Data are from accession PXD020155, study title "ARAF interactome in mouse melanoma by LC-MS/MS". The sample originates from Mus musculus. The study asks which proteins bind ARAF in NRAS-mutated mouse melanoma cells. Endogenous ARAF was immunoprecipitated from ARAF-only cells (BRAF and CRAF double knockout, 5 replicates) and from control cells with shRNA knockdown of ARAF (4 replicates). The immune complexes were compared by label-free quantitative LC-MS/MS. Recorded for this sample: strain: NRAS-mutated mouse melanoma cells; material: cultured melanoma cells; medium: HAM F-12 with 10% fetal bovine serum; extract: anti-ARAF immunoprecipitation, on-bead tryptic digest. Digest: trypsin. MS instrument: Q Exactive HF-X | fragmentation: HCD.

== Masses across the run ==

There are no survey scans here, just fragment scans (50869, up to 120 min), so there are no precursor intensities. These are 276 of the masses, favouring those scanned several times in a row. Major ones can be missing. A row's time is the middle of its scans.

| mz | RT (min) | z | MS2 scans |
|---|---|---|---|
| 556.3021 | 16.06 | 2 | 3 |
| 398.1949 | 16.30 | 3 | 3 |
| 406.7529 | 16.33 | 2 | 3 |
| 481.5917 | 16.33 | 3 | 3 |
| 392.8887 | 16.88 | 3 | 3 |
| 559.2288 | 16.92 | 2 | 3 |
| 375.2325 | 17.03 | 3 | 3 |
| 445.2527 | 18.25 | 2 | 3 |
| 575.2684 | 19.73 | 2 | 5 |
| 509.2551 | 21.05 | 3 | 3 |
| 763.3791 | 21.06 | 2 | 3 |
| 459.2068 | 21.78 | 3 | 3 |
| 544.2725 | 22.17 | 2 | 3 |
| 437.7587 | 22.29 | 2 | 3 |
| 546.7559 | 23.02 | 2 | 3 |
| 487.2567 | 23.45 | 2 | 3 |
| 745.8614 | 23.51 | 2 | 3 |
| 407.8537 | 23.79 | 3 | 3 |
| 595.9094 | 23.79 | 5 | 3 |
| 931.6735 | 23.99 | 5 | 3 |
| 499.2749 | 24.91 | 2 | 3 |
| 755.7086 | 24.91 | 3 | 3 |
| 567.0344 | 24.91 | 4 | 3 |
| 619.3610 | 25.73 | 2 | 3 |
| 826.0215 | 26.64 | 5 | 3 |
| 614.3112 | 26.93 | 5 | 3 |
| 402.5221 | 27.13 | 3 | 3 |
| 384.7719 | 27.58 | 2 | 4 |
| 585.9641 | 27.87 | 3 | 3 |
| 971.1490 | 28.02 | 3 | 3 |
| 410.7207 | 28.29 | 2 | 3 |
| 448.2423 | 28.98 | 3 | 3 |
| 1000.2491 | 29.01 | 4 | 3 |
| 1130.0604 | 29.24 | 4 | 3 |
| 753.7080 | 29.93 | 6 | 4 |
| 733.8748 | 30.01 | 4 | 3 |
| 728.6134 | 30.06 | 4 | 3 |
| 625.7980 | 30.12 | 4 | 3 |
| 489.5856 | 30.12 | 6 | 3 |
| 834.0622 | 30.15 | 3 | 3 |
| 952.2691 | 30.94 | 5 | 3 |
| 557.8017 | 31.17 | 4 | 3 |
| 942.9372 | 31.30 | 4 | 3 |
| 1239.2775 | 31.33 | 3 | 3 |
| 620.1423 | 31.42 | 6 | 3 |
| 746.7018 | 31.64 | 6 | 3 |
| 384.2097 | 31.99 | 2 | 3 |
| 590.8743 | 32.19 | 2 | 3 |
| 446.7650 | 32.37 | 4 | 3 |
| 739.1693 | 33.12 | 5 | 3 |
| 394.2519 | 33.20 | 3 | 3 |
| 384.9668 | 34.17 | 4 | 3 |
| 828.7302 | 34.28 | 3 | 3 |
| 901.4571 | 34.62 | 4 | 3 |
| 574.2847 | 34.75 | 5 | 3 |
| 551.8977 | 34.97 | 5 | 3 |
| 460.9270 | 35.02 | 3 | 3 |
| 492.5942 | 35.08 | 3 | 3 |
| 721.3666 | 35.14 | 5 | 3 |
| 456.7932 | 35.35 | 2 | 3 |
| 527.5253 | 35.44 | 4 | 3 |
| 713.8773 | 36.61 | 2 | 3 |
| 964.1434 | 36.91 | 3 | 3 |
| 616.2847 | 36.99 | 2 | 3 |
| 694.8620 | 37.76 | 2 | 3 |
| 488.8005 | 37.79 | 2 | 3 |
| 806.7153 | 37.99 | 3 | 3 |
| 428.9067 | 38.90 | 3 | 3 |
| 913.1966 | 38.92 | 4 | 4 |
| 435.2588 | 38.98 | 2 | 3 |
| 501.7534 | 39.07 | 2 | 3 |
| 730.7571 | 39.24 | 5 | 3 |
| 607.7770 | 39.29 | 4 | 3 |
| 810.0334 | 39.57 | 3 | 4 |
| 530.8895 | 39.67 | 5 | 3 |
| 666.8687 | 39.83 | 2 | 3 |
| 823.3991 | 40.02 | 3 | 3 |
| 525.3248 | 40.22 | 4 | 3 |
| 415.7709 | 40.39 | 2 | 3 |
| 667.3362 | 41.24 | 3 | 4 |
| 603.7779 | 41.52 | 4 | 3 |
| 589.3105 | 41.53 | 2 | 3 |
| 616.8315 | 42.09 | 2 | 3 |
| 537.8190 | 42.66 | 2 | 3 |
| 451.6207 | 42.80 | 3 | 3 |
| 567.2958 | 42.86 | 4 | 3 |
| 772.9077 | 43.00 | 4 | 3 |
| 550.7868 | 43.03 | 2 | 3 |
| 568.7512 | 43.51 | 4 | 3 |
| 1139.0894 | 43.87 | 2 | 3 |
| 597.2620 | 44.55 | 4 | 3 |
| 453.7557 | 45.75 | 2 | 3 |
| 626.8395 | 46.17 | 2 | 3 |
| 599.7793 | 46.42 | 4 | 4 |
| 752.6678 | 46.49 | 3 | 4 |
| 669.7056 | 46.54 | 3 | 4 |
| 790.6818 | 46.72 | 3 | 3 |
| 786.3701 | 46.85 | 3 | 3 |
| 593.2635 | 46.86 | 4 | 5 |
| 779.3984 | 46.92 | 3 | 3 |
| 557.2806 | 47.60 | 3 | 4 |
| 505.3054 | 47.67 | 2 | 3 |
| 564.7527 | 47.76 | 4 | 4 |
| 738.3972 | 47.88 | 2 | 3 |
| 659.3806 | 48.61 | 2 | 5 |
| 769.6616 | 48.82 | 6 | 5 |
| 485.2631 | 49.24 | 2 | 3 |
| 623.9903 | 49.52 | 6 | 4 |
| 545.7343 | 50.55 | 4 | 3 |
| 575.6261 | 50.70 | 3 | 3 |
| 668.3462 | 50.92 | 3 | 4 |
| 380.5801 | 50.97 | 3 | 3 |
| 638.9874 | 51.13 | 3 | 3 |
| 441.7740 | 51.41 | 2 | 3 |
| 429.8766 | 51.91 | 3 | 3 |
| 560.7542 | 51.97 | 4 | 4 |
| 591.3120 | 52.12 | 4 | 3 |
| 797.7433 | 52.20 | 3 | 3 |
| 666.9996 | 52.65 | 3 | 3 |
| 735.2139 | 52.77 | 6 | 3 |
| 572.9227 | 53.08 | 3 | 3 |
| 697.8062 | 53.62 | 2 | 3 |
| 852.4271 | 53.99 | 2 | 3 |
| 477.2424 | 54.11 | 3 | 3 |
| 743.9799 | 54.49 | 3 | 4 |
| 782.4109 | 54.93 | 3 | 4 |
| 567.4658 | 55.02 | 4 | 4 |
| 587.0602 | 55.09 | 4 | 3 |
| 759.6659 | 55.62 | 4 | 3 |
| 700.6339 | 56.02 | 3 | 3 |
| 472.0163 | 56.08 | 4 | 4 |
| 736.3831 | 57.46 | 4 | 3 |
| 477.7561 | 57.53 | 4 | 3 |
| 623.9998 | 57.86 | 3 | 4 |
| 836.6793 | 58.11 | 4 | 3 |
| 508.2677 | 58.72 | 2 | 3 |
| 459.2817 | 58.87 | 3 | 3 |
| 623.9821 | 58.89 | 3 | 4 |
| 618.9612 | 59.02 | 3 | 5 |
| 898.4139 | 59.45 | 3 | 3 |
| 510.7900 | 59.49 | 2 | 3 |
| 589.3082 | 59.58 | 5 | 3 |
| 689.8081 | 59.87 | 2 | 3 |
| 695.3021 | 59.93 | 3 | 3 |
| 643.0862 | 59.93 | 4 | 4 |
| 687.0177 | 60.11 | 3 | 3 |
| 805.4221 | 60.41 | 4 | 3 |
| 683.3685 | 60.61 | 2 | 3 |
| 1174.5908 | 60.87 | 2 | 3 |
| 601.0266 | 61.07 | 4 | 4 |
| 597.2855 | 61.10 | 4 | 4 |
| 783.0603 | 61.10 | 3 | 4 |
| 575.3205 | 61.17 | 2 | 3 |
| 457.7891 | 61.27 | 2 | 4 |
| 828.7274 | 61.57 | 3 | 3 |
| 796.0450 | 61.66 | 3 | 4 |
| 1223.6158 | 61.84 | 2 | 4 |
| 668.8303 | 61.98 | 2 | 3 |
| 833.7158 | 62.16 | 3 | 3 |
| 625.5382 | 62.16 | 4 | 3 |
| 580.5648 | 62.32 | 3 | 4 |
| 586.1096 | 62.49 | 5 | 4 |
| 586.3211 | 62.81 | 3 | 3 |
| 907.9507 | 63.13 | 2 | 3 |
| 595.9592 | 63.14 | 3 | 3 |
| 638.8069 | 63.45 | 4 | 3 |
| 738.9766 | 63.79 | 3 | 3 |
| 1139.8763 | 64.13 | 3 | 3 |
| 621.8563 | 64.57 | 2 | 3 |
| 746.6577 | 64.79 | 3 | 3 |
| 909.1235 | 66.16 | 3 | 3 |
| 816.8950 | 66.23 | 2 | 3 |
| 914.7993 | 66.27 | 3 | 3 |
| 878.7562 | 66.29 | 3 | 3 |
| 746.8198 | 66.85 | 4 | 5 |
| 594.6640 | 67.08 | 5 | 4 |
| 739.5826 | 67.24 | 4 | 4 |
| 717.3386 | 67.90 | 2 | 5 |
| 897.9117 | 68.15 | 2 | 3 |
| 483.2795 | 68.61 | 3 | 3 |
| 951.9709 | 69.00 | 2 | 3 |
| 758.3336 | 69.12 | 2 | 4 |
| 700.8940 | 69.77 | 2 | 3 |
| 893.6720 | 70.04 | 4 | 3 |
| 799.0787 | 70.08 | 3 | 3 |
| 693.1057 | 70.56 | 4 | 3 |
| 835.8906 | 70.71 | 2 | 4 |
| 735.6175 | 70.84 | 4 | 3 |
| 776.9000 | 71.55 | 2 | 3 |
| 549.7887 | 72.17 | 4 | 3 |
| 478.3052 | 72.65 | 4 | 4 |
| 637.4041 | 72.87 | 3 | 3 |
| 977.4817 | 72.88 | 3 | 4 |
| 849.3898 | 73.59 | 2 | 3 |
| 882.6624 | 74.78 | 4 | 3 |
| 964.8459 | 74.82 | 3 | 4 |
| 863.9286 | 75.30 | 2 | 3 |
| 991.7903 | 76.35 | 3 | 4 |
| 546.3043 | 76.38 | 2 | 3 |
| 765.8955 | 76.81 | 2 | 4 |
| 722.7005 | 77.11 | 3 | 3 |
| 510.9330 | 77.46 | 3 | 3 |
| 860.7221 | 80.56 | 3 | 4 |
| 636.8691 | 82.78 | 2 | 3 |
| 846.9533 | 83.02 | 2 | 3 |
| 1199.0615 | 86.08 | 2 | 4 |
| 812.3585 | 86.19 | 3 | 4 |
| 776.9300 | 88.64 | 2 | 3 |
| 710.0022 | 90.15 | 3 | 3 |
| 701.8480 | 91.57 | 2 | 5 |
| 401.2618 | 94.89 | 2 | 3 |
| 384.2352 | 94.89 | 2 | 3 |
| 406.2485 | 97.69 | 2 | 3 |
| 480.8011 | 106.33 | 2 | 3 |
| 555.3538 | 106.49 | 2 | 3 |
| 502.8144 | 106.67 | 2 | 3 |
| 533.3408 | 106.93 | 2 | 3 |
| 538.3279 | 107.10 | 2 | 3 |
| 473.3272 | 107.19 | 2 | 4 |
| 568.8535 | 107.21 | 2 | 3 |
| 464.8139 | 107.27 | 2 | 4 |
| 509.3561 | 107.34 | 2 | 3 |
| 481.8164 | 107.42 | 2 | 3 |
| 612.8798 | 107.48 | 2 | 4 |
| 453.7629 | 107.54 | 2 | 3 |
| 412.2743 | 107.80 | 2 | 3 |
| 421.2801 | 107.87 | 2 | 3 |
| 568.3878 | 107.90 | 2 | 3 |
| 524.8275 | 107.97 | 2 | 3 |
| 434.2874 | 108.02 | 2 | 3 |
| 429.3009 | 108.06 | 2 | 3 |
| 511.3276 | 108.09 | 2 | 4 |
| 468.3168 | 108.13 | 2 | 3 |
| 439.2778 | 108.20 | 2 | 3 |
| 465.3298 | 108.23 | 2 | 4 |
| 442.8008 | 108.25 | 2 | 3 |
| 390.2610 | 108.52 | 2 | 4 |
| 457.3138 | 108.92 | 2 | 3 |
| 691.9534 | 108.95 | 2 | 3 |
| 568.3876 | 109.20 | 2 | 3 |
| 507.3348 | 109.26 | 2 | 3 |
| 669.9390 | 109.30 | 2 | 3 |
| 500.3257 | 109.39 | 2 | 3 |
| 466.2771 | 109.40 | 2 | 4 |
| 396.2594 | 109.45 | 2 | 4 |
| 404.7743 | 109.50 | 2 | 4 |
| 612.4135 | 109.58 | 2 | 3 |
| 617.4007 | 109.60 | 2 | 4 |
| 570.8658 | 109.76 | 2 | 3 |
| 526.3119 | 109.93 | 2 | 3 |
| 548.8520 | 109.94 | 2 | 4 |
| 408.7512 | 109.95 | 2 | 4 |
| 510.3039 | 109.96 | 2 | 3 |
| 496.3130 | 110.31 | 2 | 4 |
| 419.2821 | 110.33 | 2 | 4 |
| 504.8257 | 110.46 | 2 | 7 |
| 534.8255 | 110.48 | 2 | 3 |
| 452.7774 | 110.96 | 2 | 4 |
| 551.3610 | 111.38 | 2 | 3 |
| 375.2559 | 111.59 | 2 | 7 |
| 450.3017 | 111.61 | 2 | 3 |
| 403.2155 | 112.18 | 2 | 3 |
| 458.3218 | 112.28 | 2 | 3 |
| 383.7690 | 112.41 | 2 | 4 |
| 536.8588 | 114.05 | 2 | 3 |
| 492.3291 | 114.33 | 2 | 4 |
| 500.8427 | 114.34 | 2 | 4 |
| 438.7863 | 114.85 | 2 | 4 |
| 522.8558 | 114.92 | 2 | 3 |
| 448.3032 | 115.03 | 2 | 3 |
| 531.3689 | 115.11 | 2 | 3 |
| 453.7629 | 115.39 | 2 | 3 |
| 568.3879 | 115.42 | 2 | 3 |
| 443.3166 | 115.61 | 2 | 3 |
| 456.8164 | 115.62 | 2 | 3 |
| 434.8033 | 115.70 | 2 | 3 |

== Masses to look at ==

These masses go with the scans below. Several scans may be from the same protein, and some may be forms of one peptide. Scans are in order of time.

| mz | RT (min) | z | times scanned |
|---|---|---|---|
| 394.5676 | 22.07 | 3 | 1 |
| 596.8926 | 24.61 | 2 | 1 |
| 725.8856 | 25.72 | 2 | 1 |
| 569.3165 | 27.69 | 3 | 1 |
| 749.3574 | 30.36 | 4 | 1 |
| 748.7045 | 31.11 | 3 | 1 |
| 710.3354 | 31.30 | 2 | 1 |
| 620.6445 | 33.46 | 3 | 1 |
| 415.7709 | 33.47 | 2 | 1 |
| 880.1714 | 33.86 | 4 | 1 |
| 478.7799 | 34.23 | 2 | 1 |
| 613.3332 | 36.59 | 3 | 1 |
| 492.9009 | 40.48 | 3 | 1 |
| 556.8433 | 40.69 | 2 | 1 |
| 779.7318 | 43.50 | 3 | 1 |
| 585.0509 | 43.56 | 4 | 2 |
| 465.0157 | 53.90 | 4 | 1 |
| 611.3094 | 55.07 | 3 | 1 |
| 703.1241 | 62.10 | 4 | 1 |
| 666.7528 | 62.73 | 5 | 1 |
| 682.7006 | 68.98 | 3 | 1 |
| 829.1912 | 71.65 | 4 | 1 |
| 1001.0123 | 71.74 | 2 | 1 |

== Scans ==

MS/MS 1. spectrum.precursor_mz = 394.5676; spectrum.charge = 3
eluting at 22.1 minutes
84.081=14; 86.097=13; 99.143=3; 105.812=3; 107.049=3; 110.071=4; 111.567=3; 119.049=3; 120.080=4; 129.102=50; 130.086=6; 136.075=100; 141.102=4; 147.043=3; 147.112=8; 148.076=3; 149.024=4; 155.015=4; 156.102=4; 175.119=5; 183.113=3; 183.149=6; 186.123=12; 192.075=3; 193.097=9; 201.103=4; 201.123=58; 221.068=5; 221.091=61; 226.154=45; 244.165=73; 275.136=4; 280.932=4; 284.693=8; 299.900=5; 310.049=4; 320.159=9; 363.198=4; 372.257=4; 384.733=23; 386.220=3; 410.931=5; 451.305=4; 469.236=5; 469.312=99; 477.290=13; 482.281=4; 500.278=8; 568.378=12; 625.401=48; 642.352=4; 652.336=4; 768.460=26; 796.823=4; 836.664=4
Peptide candidates: {"KGDLLGPGLSPK": "medium, 65%", "DIGKPIEKGPK": "very low, 15%"}
More than one sequence is compatible with the scan.
Source protein: Hemicentin-1 (Hmcn1, D3YXG0), if the peptide is right
Fragment matches, assuming the first: 147.112: y1, 244.165: y2, 768.460: y8, 384.733: y8++, 186.123: b2, 129.102: y1-H2O, 130.086: y1-NH3, 226.154: y2-H2O, 84.081: imm. K-NH3, 86.097: imm. L/I
Probably mixed in: YGVPKPK, charge 2, m/z 394.74; its peaks: 221.091: b2, 320.159: b3, 372.257: y3, 469.312: y4, 568.378: y5, 625.401: y6

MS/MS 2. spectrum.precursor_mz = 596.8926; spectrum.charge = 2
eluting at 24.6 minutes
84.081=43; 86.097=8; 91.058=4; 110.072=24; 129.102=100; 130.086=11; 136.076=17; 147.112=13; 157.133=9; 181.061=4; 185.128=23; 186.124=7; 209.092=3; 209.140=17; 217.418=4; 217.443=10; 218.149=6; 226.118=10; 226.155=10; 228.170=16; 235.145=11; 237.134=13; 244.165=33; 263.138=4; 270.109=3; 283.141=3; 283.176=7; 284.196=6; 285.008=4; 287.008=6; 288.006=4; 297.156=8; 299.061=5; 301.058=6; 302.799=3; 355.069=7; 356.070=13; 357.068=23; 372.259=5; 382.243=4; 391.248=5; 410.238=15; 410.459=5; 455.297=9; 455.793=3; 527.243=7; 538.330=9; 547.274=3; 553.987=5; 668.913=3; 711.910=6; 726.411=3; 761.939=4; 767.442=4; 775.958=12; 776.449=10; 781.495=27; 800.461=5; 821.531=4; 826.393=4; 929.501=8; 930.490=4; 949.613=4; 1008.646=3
Peptide candidates: {"ALVKPQAIKPK": "high, 99%"}
Source protein: Large ribosomal subunit protein eL29 (Rpl29, P47915)
Fragment matches: 147.112: y1, 244.165: y2, 372.259: y3, 781.495: y7, 391.248: y7++, 455.297: y8++, 1008.646: y9, 185.128: b2, 284.196: b3, 821.531: b8, 949.613: b9, 129.102: y1-H2O, 130.086: y1-NH3, 226.155: y2-H2O, 157.133: a2, 297.156: internal PQA, 410.238: internal PQAI, 538.330: internal PQAIK, 84.081: imm. K-NH3, 86.097: imm. L/I

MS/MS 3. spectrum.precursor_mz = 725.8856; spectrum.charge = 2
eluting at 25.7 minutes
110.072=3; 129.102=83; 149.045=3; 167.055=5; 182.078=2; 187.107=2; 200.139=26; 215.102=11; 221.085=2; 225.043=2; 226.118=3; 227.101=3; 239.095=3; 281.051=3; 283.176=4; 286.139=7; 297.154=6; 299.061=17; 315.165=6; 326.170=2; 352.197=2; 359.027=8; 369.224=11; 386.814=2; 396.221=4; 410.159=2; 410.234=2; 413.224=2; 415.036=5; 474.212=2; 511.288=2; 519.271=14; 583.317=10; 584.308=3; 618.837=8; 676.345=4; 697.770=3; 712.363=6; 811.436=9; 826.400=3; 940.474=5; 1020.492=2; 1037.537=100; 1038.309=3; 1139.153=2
Peptide candidates: {"VDAKPEVQSQPPR": "high, 99%"}
Source protein: Ras GTPase-activating protein-binding protein 2 (G3bp2, P97379)
Fragment matches: 369.224: y3, 584.308: y5, 712.363: y6, 811.436: y7, 940.474: y8, 1037.537: y9, 519.271: y9++, 583.317: y10++, 618.837: y11++, 676.345: y12++, 215.102: b2, 286.139: b3, 511.288: b5, 352.197: y3-NH3, 1020.492: y9-NH3, 396.221: b4-H2O, 187.107: a2, 200.139: internal AK, 226.118: internal QP, 227.101: internal PE, 315.165: internal DAK, 326.170: internal PEV

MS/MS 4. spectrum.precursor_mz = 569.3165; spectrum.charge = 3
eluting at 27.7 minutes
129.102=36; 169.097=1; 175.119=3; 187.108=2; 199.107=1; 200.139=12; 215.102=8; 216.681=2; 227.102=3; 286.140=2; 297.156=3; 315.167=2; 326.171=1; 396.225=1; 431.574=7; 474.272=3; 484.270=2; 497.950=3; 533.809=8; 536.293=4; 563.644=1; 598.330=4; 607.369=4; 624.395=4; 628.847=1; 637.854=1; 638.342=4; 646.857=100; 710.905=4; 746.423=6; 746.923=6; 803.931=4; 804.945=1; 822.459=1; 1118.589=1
Compared with scan 3, the neutral mass is about 255.17 Da heavier. The peaks in common include that scan's b2 and b3. Moved by the same mass, divided by the ion's charge: scan 3's y3 to 624.395 (y5 here), y9++ to 646.857 (y11++ here), y10++ to 710.905 (y12++ here), y11++ to 746.423 (y13++ here), y12++ to 803.931 (y14++ here).
Peptide candidates: {"VDAKPEVQSQPPRVR": "high, 99%"}
Source protein: Ras GTPase-activating protein-binding protein 2 (G3bp2, P97379)
Fragment matches: 175.119: y1, 624.395: y5, 484.270: y8++, 533.809: y9++, 598.330: y10++, 646.857: y11++, 710.905: y12++, 474.272: y12+++, 746.423: y13++, 497.950: y13+++, 803.931: y14++, 536.293: y14+++, 215.102: b2, 286.140: b3, 607.369: y5-NH3, 822.459: y7-NH3, 637.854: y11-H2O++, 638.342: y11-NH3++, 396.225: b4-H2O, 199.107: b4-NH3++, 187.108: a2, 563.644: precursor-NH3+++, 200.139: internal AK, 227.102: internal PE, 315.167: internal DAK, 326.171: internal PEV, 746.923: y13++ 13C

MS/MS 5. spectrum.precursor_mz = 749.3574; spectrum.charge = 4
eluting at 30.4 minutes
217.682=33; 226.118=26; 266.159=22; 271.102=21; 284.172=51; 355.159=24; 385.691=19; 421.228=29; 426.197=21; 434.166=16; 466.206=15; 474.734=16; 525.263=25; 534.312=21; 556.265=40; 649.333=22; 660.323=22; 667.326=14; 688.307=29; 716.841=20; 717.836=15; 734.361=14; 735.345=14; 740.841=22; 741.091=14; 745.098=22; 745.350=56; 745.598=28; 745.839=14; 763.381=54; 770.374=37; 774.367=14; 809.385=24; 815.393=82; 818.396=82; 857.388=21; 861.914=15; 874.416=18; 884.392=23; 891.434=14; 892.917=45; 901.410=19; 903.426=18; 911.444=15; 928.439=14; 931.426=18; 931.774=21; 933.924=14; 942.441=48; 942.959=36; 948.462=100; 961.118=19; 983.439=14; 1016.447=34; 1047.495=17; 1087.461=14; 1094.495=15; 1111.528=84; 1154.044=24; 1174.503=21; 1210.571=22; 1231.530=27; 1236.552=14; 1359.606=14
Peptide candidates: {"NSSYVHGGVDASGKPQEAVYGQNDIHHK": "high, 99%"}
Source protein: Ras GTPase-activating protein-binding protein 2 (G3bp2, P97379)
Fragment matches: 284.172: y2, 421.228: y3, 534.312: y4, 649.333: y5, 763.381: y6, 891.434: y7, 948.462: y8, 474.734: y8++, 1111.528: y9, 556.265: y9++, 1210.571: y10, 818.396: y14++, 660.323: y18+++, 1047.495: y19++, 1154.044: y22++, 815.393: y23+++, 931.774: y26+++, 688.307: b6, 901.410: b9, 1016.447: b10, 1087.461: b11, 1174.503: b12, 1231.530: b13, 1359.606: b14, 857.388: b17++, 892.917: b18++, 942.441: b19++, 266.159: y2-H2O, 874.416: y7-NH3, 931.426: y8-NH3, 1094.495: y9-NH3, 809.385: y14-H2O++, 271.102: b3-H2O, 434.166: b4-H2O, 884.392: b9-NH3, 933.924: b19-NH3++, 745.098: precursor-NH3++++, 226.118: internal PQ, 355.159: internal PQE, 426.197: internal PQEA, 525.263: internal PQEAV, 745.350: precursor-NH3++++ 13C, 745.598: precursor-NH3++++ 13C2

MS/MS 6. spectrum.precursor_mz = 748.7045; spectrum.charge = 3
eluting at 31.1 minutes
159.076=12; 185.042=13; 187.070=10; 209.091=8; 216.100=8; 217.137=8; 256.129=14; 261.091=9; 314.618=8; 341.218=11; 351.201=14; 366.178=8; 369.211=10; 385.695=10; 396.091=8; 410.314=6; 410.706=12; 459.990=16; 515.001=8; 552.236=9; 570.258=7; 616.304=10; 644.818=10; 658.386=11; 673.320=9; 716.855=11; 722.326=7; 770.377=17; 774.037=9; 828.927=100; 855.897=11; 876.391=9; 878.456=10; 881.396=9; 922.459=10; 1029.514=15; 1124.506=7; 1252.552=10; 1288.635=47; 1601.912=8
Peptide candidates: {"GEGGTSVPASLPGGSKEEEEKAK": "low, 60%"}
Source protein: Zinc finger protein 385A (Znf385a, Q8VD12), if the peptide is right
Fragment matches: 1288.635: y12, 644.818: y12++, 828.927: y16++, 878.456: y17++, 1029.514: y21++, 187.070: b2, 159.076: a2, 216.100: a3, 256.129: internal PAS, 369.211: internal PASL

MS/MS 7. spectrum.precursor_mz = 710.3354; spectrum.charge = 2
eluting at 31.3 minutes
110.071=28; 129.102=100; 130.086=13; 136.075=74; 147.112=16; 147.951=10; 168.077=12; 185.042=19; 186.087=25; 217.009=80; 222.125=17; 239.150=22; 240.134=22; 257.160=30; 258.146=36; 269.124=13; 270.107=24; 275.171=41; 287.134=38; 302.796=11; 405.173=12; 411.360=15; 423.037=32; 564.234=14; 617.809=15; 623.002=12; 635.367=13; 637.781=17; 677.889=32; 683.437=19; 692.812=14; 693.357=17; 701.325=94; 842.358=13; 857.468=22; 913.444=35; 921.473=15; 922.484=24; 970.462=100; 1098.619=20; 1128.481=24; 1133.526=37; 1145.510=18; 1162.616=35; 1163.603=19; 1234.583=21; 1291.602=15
Peptide candidates: {"QGTYGGYFRDQK": "high, 99%"}
Source protein: Eukaryotic translation initiation factor 3 subunit C (Eif3c, Q8R1B4)
Fragment matches: 147.112: y1, 275.171: y2, 693.357: y5, 913.444: y7, 970.462: y8, 1133.526: y9, 1234.583: y10, 1291.602: y11, 186.087: b2, 287.134: b3, 564.234: b6, 1145.510: b10, 129.102: y1-H2O, 130.086: y1-NH3, 257.160: y2-H2O, 258.146: y2-NH3, 637.781: y11-NH3++, 168.077: b2-H2O, 269.124: b3-H2O, 270.107: b3-NH3, 1128.481: b10-NH3, 701.325: precursor-H2O++, 136.075: imm. Y

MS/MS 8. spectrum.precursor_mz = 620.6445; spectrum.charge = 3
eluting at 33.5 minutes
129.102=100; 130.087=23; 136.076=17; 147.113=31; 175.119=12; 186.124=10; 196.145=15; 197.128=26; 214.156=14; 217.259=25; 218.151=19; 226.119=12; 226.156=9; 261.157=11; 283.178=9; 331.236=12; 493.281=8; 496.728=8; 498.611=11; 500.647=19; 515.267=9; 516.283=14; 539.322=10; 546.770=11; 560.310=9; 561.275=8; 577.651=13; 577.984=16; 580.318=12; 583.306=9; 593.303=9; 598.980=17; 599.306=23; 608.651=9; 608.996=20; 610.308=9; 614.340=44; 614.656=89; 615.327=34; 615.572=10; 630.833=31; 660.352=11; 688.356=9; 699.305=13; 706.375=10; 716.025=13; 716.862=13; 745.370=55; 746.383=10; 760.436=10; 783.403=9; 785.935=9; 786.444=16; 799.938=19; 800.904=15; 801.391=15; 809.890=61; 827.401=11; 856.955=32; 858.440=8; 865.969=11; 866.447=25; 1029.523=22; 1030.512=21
Peptide candidates: {"QLEGGDTQGTNRVLSER": "high, 99%"}
Source protein: Histone-lysine N-methyltransferase SETD1A (Setd1a, E9PYH6)
Fragment matches: 175.119: y1, 516.283: y9++, 580.318: y10++, 630.833: y11++, 688.356: y12++, 716.862: y13++, 745.370: y14++, 809.890: y15++, 866.447: y16++, 801.391: y15-NH3++, 214.156: a2

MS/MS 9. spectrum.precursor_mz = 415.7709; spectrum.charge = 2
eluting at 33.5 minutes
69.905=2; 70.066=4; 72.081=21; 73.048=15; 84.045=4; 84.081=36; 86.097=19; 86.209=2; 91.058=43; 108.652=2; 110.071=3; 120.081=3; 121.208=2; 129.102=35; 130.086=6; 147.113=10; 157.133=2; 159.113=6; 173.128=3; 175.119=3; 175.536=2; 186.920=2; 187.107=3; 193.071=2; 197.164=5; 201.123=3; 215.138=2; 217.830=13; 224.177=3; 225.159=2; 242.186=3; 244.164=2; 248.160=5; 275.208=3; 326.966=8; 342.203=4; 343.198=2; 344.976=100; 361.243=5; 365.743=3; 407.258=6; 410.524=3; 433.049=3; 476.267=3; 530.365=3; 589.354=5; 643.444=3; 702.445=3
Peptide candidates: {"KLIDLTK": "high, 99%"}
Source protein: ATP-dependent RNA helicase DDX25 (Ddx25, Q9QY15)
Fragment matches: 147.113: y1, 248.160: y2, 361.243: y3, 476.267: y4, 589.354: y5, 702.445: y6, 242.186: b2, 129.102: y1-H2O, 130.086: y1-NH3, 224.177: b2-H2O, 225.159: b2-NH3, 407.258: precursor-NH3++, 84.081: imm. K-NH3, 86.097: imm. L/I

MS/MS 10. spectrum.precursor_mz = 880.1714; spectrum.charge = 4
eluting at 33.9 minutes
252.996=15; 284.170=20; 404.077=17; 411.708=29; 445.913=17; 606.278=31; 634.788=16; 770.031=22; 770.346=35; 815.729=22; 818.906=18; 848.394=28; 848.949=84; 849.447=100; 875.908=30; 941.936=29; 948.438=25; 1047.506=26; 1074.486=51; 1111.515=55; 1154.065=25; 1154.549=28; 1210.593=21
Relative to scan 5, the neutral mass is about 523.26 Da heavier. The peaks in common include scan 5's y2, y9, y10, y19++ and y22++. Shifted by that mass, divided by the ion's charge: scan 5's b18++ to 1154.549 (b22++ here).
Peptide candidates: {"FYGRNSSYVHGGVDASGKPQEAVYGQNDIHHK": "fairly high, 90%"}
Source protein: Ras GTPase-activating protein-binding protein 2 (G3bp2, P97379)
Fragment matches: 284.170: y2, 1111.515: y9, 1210.593: y10, 1047.506: y19++, 1154.065: y22++, 1074.486: b9, 606.278: b10++, 634.788: b11++, 770.346: b14++, 941.936: b18++, 1154.549: b22++, 770.031: b22+++, 875.908: precursor-NH3++++

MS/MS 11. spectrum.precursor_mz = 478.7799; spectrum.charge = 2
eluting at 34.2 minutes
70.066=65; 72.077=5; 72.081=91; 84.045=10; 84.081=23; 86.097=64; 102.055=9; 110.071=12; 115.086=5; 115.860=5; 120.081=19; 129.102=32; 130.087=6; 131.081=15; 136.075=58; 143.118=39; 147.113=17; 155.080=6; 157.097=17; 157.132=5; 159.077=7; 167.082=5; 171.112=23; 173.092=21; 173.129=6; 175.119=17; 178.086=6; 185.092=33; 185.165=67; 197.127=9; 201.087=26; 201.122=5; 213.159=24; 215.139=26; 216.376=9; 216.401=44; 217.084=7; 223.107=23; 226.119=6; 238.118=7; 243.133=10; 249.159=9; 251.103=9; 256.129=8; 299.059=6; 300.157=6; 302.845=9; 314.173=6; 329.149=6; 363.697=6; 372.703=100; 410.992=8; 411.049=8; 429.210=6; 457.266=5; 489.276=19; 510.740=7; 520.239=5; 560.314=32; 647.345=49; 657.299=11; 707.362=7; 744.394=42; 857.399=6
Peptide candidates: {"VLPSAGTVGR": "high, 99%"}
Source protein: Histone-lysine N-methyltransferase SETD1A (Setd1a, E9PYH6)
Fragment matches: 175.119: y1, 489.276: y5, 560.314: y6, 647.345: y7, 744.394: y8, 372.703: y8++, 213.159: b2, 363.697: y8-H2O++, 185.165: a2, 129.102: internal VG-CO, 131.081: internal SA-CO, 157.097: internal VG, 159.077: internal SA, 167.082: internal PS-H2O, 173.129: internal TV-CO, 185.092: internal PS, 201.122: internal TV, 238.118: internal PSA-H2O, 256.129: internal PSA, 70.066: imm. P, 72.081: imm. V, 86.097: imm. L/I

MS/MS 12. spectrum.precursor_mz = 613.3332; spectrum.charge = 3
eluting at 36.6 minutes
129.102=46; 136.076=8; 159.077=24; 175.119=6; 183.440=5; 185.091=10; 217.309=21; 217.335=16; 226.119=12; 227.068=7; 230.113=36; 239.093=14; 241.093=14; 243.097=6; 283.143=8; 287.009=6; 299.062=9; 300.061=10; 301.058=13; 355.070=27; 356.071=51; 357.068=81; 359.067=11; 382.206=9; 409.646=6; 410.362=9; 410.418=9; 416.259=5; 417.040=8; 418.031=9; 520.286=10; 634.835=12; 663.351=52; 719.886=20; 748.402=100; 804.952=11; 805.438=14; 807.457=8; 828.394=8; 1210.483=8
Peptide candidates: {"TGAIGLGTQSQPPTRTPR": "fairly high, 90%"}
Source protein: GAS2-like protein 3 (Gas2l3, Q3UWW6)
Fragment matches: 175.119: y1, 520.286: y9++, 634.835: y11++, 663.351: y12++, 719.886: y13++, 748.402: y14++, 804.952: y15++, 159.077: b2, 230.113: b3, 382.206: b5-H2O

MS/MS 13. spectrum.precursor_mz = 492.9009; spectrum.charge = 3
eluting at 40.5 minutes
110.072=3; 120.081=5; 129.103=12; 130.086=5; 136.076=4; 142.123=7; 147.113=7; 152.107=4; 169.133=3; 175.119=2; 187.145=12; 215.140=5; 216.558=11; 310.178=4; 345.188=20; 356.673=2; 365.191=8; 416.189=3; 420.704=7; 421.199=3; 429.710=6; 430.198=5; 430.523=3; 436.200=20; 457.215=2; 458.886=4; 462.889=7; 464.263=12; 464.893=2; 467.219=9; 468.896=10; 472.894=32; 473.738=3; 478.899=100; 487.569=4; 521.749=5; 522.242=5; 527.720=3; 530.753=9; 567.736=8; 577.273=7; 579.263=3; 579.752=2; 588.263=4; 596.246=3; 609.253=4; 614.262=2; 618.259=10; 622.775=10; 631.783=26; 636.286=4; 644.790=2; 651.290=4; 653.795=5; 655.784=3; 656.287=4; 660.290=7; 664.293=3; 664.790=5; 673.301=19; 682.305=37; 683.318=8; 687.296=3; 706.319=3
Peptide candidates: {"LTSDDVKEQIYK and a calcium ion in place of two protons (+37.947 Da), position not fixed by the fragments": "fairly high, 90%"}
Source protein: Small ribosomal subunit protein uS15 (Rps13, P62301)
Fragment matches: 147.113: y1, 310.178: y2, 530.753: y8++, 588.263: y9++, 631.783: y10++, 682.305: y11++, 215.140: b2, 527.720: b9++, 129.103: y1-H2O, 130.086: y1-NH3, 521.749: y8-H2O++, 522.242: y8-NH3++, 579.263: y9-H2O++, 579.752: y9-NH3++, 622.775: y10-H2O++, 673.301: y11-H2O++, 187.145: a2, 136.076: imm. Y

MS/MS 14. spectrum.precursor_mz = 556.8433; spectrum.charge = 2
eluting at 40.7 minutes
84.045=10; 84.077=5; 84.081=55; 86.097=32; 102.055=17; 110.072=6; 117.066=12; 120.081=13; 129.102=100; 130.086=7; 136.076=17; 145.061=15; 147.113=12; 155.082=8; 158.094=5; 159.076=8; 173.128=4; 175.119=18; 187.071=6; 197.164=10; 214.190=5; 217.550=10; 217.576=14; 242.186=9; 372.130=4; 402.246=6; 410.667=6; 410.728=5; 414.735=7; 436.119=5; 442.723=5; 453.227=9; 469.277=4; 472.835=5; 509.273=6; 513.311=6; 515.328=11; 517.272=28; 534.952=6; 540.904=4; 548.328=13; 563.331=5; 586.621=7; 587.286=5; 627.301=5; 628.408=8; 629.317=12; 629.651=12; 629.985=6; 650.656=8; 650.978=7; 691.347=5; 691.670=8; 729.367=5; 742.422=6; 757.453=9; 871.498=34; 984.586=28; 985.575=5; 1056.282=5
Peptide candidates: {"KLNEILQVR": "high, 99%"}
Source protein: Eukaryotic translation initiation factor 3 subunit C (Eif3c, Q8R1B4)
Fragment matches: 175.119: y1, 402.246: y3, 515.328: y4, 628.408: y5, 757.453: y6, 871.498: y7, 984.586: y8, 242.186: b2, 158.094: y1-NH3, 214.190: a2, 548.328: precursor-NH3++, 84.045: imm. E-H2O, 84.081: imm. K-NH3, 86.097: imm. L/I, 102.055: imm. E

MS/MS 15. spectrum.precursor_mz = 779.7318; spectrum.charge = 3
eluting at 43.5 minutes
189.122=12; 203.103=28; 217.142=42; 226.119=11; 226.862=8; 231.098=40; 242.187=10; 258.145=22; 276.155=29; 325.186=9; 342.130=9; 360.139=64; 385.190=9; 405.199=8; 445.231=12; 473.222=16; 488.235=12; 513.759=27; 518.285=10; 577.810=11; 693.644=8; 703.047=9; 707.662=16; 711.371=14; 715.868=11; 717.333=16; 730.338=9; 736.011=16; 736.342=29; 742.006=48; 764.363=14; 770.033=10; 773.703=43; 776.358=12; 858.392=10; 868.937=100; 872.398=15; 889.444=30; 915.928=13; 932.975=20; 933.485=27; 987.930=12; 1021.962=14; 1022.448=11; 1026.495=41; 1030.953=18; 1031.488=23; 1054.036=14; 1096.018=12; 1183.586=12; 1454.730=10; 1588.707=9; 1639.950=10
Peptide candidates: {"TEELKPQVEEKHLEELEEK": "high, 99%"}
Source protein: Ras GTPase-activating protein-binding protein 2 (G3bp2, P97379)
Fragment matches: 276.155: y2, 405.199: y3, 203.103: y3++, 518.285: y4, 776.358: y6, 889.444: y7, 445.231: y7++, 1026.495: y8, 513.759: y8++, 577.810: y9++, 868.937: y14++, 932.975: y15++, 1054.036: y17++, 231.098: b2, 360.139: b3, 473.222: b4, 1183.586: b10, 258.145: y2-H2O, 342.130: b3-H2O, 715.868: b12-H2O++, 226.119: internal PQ, 242.187: internal LK, 325.186: internal PQV, 711.371: internal PQVEEK, 933.485: y15++ 13C

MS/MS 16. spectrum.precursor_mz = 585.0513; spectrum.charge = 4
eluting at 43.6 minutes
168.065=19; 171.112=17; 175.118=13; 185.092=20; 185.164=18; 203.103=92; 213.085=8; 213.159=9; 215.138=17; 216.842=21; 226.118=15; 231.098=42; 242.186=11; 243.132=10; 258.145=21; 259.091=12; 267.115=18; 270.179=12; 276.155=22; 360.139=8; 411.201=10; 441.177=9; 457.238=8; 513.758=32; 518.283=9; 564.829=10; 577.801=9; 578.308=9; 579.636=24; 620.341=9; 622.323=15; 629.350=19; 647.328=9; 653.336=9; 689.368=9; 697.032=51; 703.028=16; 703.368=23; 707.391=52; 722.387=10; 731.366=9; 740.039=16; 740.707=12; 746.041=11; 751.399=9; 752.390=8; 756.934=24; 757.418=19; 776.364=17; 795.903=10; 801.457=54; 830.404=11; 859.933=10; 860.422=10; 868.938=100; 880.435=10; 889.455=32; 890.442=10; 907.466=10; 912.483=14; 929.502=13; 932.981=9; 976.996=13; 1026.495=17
Same neutral mass as scan 15, at another charge and at about the same time. Recurring here: scan 15's y4, y6, y7, y8, y8++, y9++, y14++ and y15++.
Peptide candidates: {"TEELKPQVEEKHLEELEEK": "high, 99%"}
Source protein: Ras GTPase-activating protein-binding protein 2 (G3bp2, P97379)
Fragment matches: 276.155: y2, 203.103: y3++, 518.283: y4, 647.328: y5, 776.364: y6, 889.455: y7, 1026.495: y8, 513.758: y8++, 577.801: y9++, 868.938: y14++, 579.636: y14+++, 932.981: y15++, 622.323: y15+++, 703.028: y17+++, 746.041: y18+++, 231.098: b2, 360.139: b3, 258.145: y2-H2O, 859.933: y14-H2O++, 860.422: y14-NH3++, 213.085: b2-H2O, 215.138: internal EL-CO, 226.118: internal PQ, 242.186: internal LK, 243.132: internal EL, 259.091: internal EE, 578.308: y9++ 13C, 703.368: y17+++ 13C

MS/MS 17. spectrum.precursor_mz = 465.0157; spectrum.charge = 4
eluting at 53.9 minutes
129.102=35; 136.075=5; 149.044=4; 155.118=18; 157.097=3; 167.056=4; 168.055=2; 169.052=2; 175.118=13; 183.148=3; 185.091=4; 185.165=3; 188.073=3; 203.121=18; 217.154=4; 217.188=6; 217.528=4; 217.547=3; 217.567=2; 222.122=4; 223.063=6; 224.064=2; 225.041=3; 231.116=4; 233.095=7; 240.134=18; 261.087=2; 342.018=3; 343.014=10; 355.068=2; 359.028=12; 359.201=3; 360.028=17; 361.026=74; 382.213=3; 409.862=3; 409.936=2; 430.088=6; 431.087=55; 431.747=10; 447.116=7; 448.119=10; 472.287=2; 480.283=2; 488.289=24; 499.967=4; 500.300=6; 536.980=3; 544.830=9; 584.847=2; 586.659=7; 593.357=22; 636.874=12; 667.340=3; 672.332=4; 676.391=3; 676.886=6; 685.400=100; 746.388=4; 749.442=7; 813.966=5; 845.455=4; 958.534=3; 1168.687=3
Peptide candidates: {"VMEKPSPLLVGREFVR": "high, 99%"}
Source protein: Ras GTPase-activating protein-binding protein 2 (G3bp2, P97379) (or a close relative)
Fragment matches: 175.118: y1, 382.213: y6++, 431.747: y7++, 488.289: y8++, 544.830: y9++, 593.357: y10++, 636.874: y11++, 685.400: y12++, 749.442: y13++, 499.967: y13+++, 813.966: y14++, 586.659: y15+++, 231.116: b2, 672.332: b6, 746.388: y6-NH3, 845.455: y7-NH3, 1168.687: y10-NH3, 584.847: y10-NH3++, 676.391: y12-H2O++, 676.886: y12-NH3++, 203.121: a2, 129.102: internal VG-CO, 157.097: internal VG, 185.091: internal PS, 233.095: internal ME-CO, 261.087: internal ME, 500.300: y13+++ 13C

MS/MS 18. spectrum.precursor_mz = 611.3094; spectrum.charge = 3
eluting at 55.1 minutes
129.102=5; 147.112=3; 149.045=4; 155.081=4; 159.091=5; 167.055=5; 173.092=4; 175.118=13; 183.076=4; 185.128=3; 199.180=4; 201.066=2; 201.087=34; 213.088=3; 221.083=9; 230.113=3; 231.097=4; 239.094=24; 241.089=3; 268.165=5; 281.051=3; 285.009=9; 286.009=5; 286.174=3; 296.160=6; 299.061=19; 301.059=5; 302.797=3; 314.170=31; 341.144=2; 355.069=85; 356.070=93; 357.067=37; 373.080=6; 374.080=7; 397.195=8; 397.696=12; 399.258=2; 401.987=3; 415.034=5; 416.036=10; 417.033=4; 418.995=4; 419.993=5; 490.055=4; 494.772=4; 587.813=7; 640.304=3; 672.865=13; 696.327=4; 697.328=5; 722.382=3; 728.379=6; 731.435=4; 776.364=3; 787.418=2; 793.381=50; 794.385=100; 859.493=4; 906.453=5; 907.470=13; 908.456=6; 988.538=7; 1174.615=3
Peptide candidates: {"EETQGLWEQSKEVLR": "fairly high, 90%"}
Source protein: Nucleic acid dioxygenase ALKBH1 (Alkbh1, P0CB42)
Fragment matches: 175.118: y1, 731.435: y6, 859.493: y7, 988.538: y8, 494.772: y8++, 1174.615: y9, 587.813: y9++, 672.865: y11++, 787.418: y13++, 728.379: y12-NH3++, 231.097: a2, 159.091: imm. W

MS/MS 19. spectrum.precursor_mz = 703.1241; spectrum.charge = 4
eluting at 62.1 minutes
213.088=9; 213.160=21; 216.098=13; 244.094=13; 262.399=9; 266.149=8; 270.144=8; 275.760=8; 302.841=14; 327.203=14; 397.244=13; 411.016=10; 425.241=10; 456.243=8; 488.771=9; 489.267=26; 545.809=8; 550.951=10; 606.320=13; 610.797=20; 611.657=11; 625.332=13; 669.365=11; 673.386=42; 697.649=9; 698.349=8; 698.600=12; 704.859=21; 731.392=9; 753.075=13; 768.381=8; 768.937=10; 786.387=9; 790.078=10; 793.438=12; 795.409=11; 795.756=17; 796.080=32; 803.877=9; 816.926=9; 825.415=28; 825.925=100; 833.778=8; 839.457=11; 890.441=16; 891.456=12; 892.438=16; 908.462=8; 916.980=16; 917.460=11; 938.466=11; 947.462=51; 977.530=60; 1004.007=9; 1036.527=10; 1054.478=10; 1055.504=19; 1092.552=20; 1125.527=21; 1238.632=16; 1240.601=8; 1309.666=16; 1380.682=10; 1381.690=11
Peptide candidates: {"(pyro)-QSLIESSHRVEVLQKDPSSPLYSVK": "fairly high, 90%"}
Source protein: ATP-dependent RNA helicase DDX25 (Ddx25, Q9QY15)
Fragment matches: 793.438: y7, 977.530: y9, 489.267: y9++, 1092.552: y10, 795.756: y21+++, 425.241: b4, 731.392: b13++, 795.409: b14++, 916.980: b16++, 611.657: b16+++, 908.462: b16-NH3++, 397.244: a4

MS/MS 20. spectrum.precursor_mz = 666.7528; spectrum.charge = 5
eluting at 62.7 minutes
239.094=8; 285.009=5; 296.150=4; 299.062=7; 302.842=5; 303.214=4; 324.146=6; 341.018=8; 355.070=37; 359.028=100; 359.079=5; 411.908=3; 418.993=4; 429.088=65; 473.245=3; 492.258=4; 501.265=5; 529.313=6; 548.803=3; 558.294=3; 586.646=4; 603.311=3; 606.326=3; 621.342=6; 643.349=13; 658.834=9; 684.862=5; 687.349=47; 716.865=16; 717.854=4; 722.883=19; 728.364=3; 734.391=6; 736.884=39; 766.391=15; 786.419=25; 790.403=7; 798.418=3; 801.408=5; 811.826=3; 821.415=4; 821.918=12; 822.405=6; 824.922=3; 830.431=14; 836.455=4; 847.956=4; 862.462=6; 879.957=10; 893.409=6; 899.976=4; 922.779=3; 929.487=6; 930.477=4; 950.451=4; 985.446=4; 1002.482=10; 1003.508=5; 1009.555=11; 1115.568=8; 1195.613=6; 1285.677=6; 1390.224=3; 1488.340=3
Peptide candidates: {"IRHVDAHATLSDGVVVQVM(ox)GLLSNSGQPERK": "high, 99%"}
Source protein: Ras GTPase-activating protein-binding protein 2 (G3bp2, P97379)
Fragment matches: 303.214: y2, 529.313: y4, 801.408: y7, 1002.482: y9, 1115.568: y10, 558.294: y10++, 1285.677: y12, 643.349: y12++, 716.865: y13++, 766.391: y14++, 830.431: y15++, 879.957: y16++, 929.487: y17++, 621.342: b5, 501.265: b9++, 658.834: b12++, 687.349: b13++, 736.884: b14++, 786.419: b15++, 899.976: b17++, 985.446: y9-NH3, 606.326: y11-NH3++, 684.862: y13-CH4SO++, 734.391: y14-CH4SO++, 821.415: y15-H2O++, 821.918: y15-NH3++, 847.956: y16-CH4SO++, 492.258: b9-H2O++, 548.803: b10-H2O++, 728.364: b14-NH3++

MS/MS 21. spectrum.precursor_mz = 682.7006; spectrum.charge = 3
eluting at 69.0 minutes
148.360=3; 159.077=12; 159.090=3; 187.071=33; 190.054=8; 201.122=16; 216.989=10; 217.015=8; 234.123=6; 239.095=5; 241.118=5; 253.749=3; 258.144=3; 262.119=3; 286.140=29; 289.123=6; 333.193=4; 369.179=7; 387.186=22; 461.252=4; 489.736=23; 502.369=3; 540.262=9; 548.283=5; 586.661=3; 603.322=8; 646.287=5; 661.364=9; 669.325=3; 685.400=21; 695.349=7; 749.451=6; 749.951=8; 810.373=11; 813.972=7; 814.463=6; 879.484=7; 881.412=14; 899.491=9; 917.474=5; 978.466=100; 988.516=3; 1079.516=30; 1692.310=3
Relative to scan 17, the neutral mass is about 189.05 Da heavier. Shared peaks include scan 17's y12++, y13++, y14++ and y15+++.
Peptide candidates: {"(ac)-M(ox)VMEKPSPLLVGREFVR": "fairly high, 90%"}
Source protein: Ras GTPase-activating protein-binding protein 2 (G3bp2, P97379) (or a close relative)
Fragment matches: 685.400: y12++, 749.451: y13++, 813.972: y14++, 879.484: y15++, 586.661: y15+++, 190.054: b1, 289.123: b2, 749.951: y13++ 13C

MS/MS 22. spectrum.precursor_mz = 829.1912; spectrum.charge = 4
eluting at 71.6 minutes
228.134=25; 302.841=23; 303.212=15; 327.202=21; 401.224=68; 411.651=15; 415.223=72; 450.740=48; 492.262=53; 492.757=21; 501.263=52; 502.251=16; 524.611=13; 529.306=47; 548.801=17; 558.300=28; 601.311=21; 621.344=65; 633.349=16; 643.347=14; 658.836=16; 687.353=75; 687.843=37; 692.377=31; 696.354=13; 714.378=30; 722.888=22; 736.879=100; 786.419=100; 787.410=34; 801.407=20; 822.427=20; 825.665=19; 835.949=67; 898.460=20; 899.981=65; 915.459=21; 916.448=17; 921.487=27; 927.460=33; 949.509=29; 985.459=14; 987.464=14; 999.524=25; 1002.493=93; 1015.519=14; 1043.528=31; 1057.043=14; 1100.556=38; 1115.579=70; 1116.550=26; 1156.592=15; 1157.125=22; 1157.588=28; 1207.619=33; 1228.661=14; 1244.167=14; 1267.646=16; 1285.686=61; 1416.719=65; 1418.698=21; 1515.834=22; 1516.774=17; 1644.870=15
Against scan 20, this peptide measures about 15.99 Da lighter. The peaks in common include that scan's y2, y4, y7, y9, y10, y10++, y12 and y12++. Shifted by that mass, divided by the ion's charge: scan 20's y15++ to 822.427, y17++ to 921.487.
Peptide candidates: {"IRHVDAHATLSDGVVVQVMGLLSNSGQPERK": "high, 99%"}
Source protein: Ras GTPase-activating protein-binding protein 2 (G3bp2, P97379)
Fragment matches: 303.212: y2, 529.306: y4, 714.378: y6, 801.407: y7, 915.459: y8, 1002.493: y9, 1115.579: y10, 558.300: y10++, 1228.661: y11, 1285.686: y12, 643.347: y12++, 1416.719: y13, 822.427: y15++, 921.487: y17++, 999.524: y19++, 1057.043: y20++, 1100.556: y21++, 1157.125: y22++, 1207.619: y23++, 898.460: y26+++, 1015.519: y29+++, 621.344: b5, 692.377: b6, 415.223: b7++, 450.740: b8++, 501.263: b9++, 401.224: b11+++, 658.836: b12++, 687.353: b13++, 736.879: b14++, 786.419: b15++, 524.611: b15+++, 835.949: b16++, 899.981: b17++, 949.509: b18++, 633.349: b18+++, 1043.528: b20++, 985.459: y9-NH3, 492.262: b9-H2O++, 492.757: b9-NH3++, 548.801: b10-H2O++, 228.134: internal VQ, 327.202: internal VVQ

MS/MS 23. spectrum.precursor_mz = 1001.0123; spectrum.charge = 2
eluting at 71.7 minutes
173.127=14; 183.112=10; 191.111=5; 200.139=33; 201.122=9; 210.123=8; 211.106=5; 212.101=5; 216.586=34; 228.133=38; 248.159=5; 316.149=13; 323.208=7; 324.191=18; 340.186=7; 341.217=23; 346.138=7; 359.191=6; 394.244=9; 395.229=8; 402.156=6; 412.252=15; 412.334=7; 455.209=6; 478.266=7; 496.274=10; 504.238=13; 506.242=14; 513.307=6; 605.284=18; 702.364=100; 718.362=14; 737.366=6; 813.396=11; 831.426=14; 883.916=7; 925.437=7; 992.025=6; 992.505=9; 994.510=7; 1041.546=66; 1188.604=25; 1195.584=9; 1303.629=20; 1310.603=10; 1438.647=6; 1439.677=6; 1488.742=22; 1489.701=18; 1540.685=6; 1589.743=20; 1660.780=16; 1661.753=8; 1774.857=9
Peptide candidates: {"QVLATGQDFPLEPVEETK": "high, 99%"}
Source protein: Nucleic acid dioxygenase ALKBH1 (Alkbh1, P0CB42)
Fragment matches: 248.159: y2, 506.242: y4, 702.364: y6, 1041.546: y9, 1188.604: y10, 1303.629: y11, 1589.743: y14, 1660.780: y15, 228.133: b2, 341.217: b3, 412.252: b4, 513.307: b5, 813.396: b8, 359.191: y3-H2O, 210.123: b2-H2O, 211.106: b2-NH3, 323.208: b3-H2O, 324.191: b3-NH3, 394.244: b4-H2O, 395.229: b4-NH3, 496.274: b5-NH3, 200.139: a2, 992.505: precursor-NH3++, 340.186: internal PLE, 402.156: internal TGQD, 455.209: internal EPVE

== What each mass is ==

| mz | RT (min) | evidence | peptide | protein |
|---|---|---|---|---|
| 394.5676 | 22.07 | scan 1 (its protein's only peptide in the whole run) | KGDLLGPGLSPK (uncertain) | Hmcn1, if the peptide is right (rests on one peptide) |
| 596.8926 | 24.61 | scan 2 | ALVKPQAIKPK | Rpl29 |
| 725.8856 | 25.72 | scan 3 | VDAKPEVQSQPPR | G3bp2 |
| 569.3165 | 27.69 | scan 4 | VDAKPEVQSQPPRVR | G3bp2 |
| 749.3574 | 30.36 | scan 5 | NSSYVHGGVDASGKPQEAVYGQNDIHHK | G3bp2 |
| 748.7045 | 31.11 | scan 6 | GEGGTSVPASLPGGSKEEEEKAK (uncertain) | Znf385a, if the peptide is right |
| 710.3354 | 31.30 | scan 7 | QGTYGGYFRDQK | Eif3c |
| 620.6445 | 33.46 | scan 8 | QLEGGDTQGTNRVLSER | Setd1a |
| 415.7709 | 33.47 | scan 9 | KLIDLTK | Ddx25 |
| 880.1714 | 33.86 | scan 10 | FYGRNSSYVHGGVDASGKPQEAVYGQNDIHHK | G3bp2 |
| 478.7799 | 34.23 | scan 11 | VLPSAGTVGR | Setd1a |
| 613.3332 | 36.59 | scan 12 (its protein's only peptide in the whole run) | TGAIGLGTQSQPPTRTPR | Gas2l3 (rests on one peptide) |
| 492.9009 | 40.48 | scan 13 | LTSDDVKEQIYK + a calcium ion in place of two protons (+37.947 Da) (site open) | Rps13 |
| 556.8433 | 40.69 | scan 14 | KLNEILQVR | Eif3c |
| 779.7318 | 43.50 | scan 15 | TEELKPQVEEKHLEELEEK | G3bp2 |
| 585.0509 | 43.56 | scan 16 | TEELKPQVEEKHLEELEEK | G3bp2 |
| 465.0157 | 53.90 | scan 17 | VMEKPSPLLVGREFVR | G3bp2 (or a close relative) |
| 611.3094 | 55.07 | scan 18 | EETQGLWEQSKEVLR | Alkbh1 |
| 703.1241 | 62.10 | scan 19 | (pyro)-QSLIESSHRVEVLQKDPSSPLYSVK | Ddx25 |
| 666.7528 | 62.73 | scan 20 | IRHVDAHATLSDGVVVQVM(ox)GLLSNSGQPERK | G3bp2 |
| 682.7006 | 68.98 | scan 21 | (ac)-M(ox)VMEKPSPLLVGREFVR | G3bp2 (or a close relative) |
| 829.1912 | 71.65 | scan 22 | IRHVDAHATLSDGVVVQVMGLLSNSGQPERK | G3bp2 |
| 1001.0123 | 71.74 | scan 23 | QVLATGQDFPLEPVEETK | Alkbh1 |

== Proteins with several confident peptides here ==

- Scans 3, 4, 5, 10, 15, 16, 17, 20, 21 and 22: 8 peptides of Ras GTPase-activating protein-binding protein 2 (G3bp2, P97379). These scans cover residues 1-17, 33-64, 77-107, 206-224 and 278-292 of its 482 residues. 2 of the peptides could also come from a close relative.
- Scans 7 and 14: 2 peptides of Eukaryotic translation initiation factor 3 subunit C (Eif3c, Q8R1B4). These scans cover residues 330-338 and 876-887 of its 911 residues.
- Scans 8 and 11: 2 peptides of Histone-lysine N-methyltransferase SETD1A (Setd1a, E9PYH6). These scans cover residues 799-808 and 1529-1545 of its 1716 residues.
- Scans 9 and 19: 2 peptides of ATP-dependent RNA helicase DDX25 (Ddx25, Q9QY15). These scans cover residues 74-98 and 235-241 of its 484 residues.
- Scans 18 and 23: 2 peptides of Nucleic acid dioxygenase ALKBH1 (Alkbh1, P0CB42). These scans cover residues 138-152 and 345-362 of its 389 residues.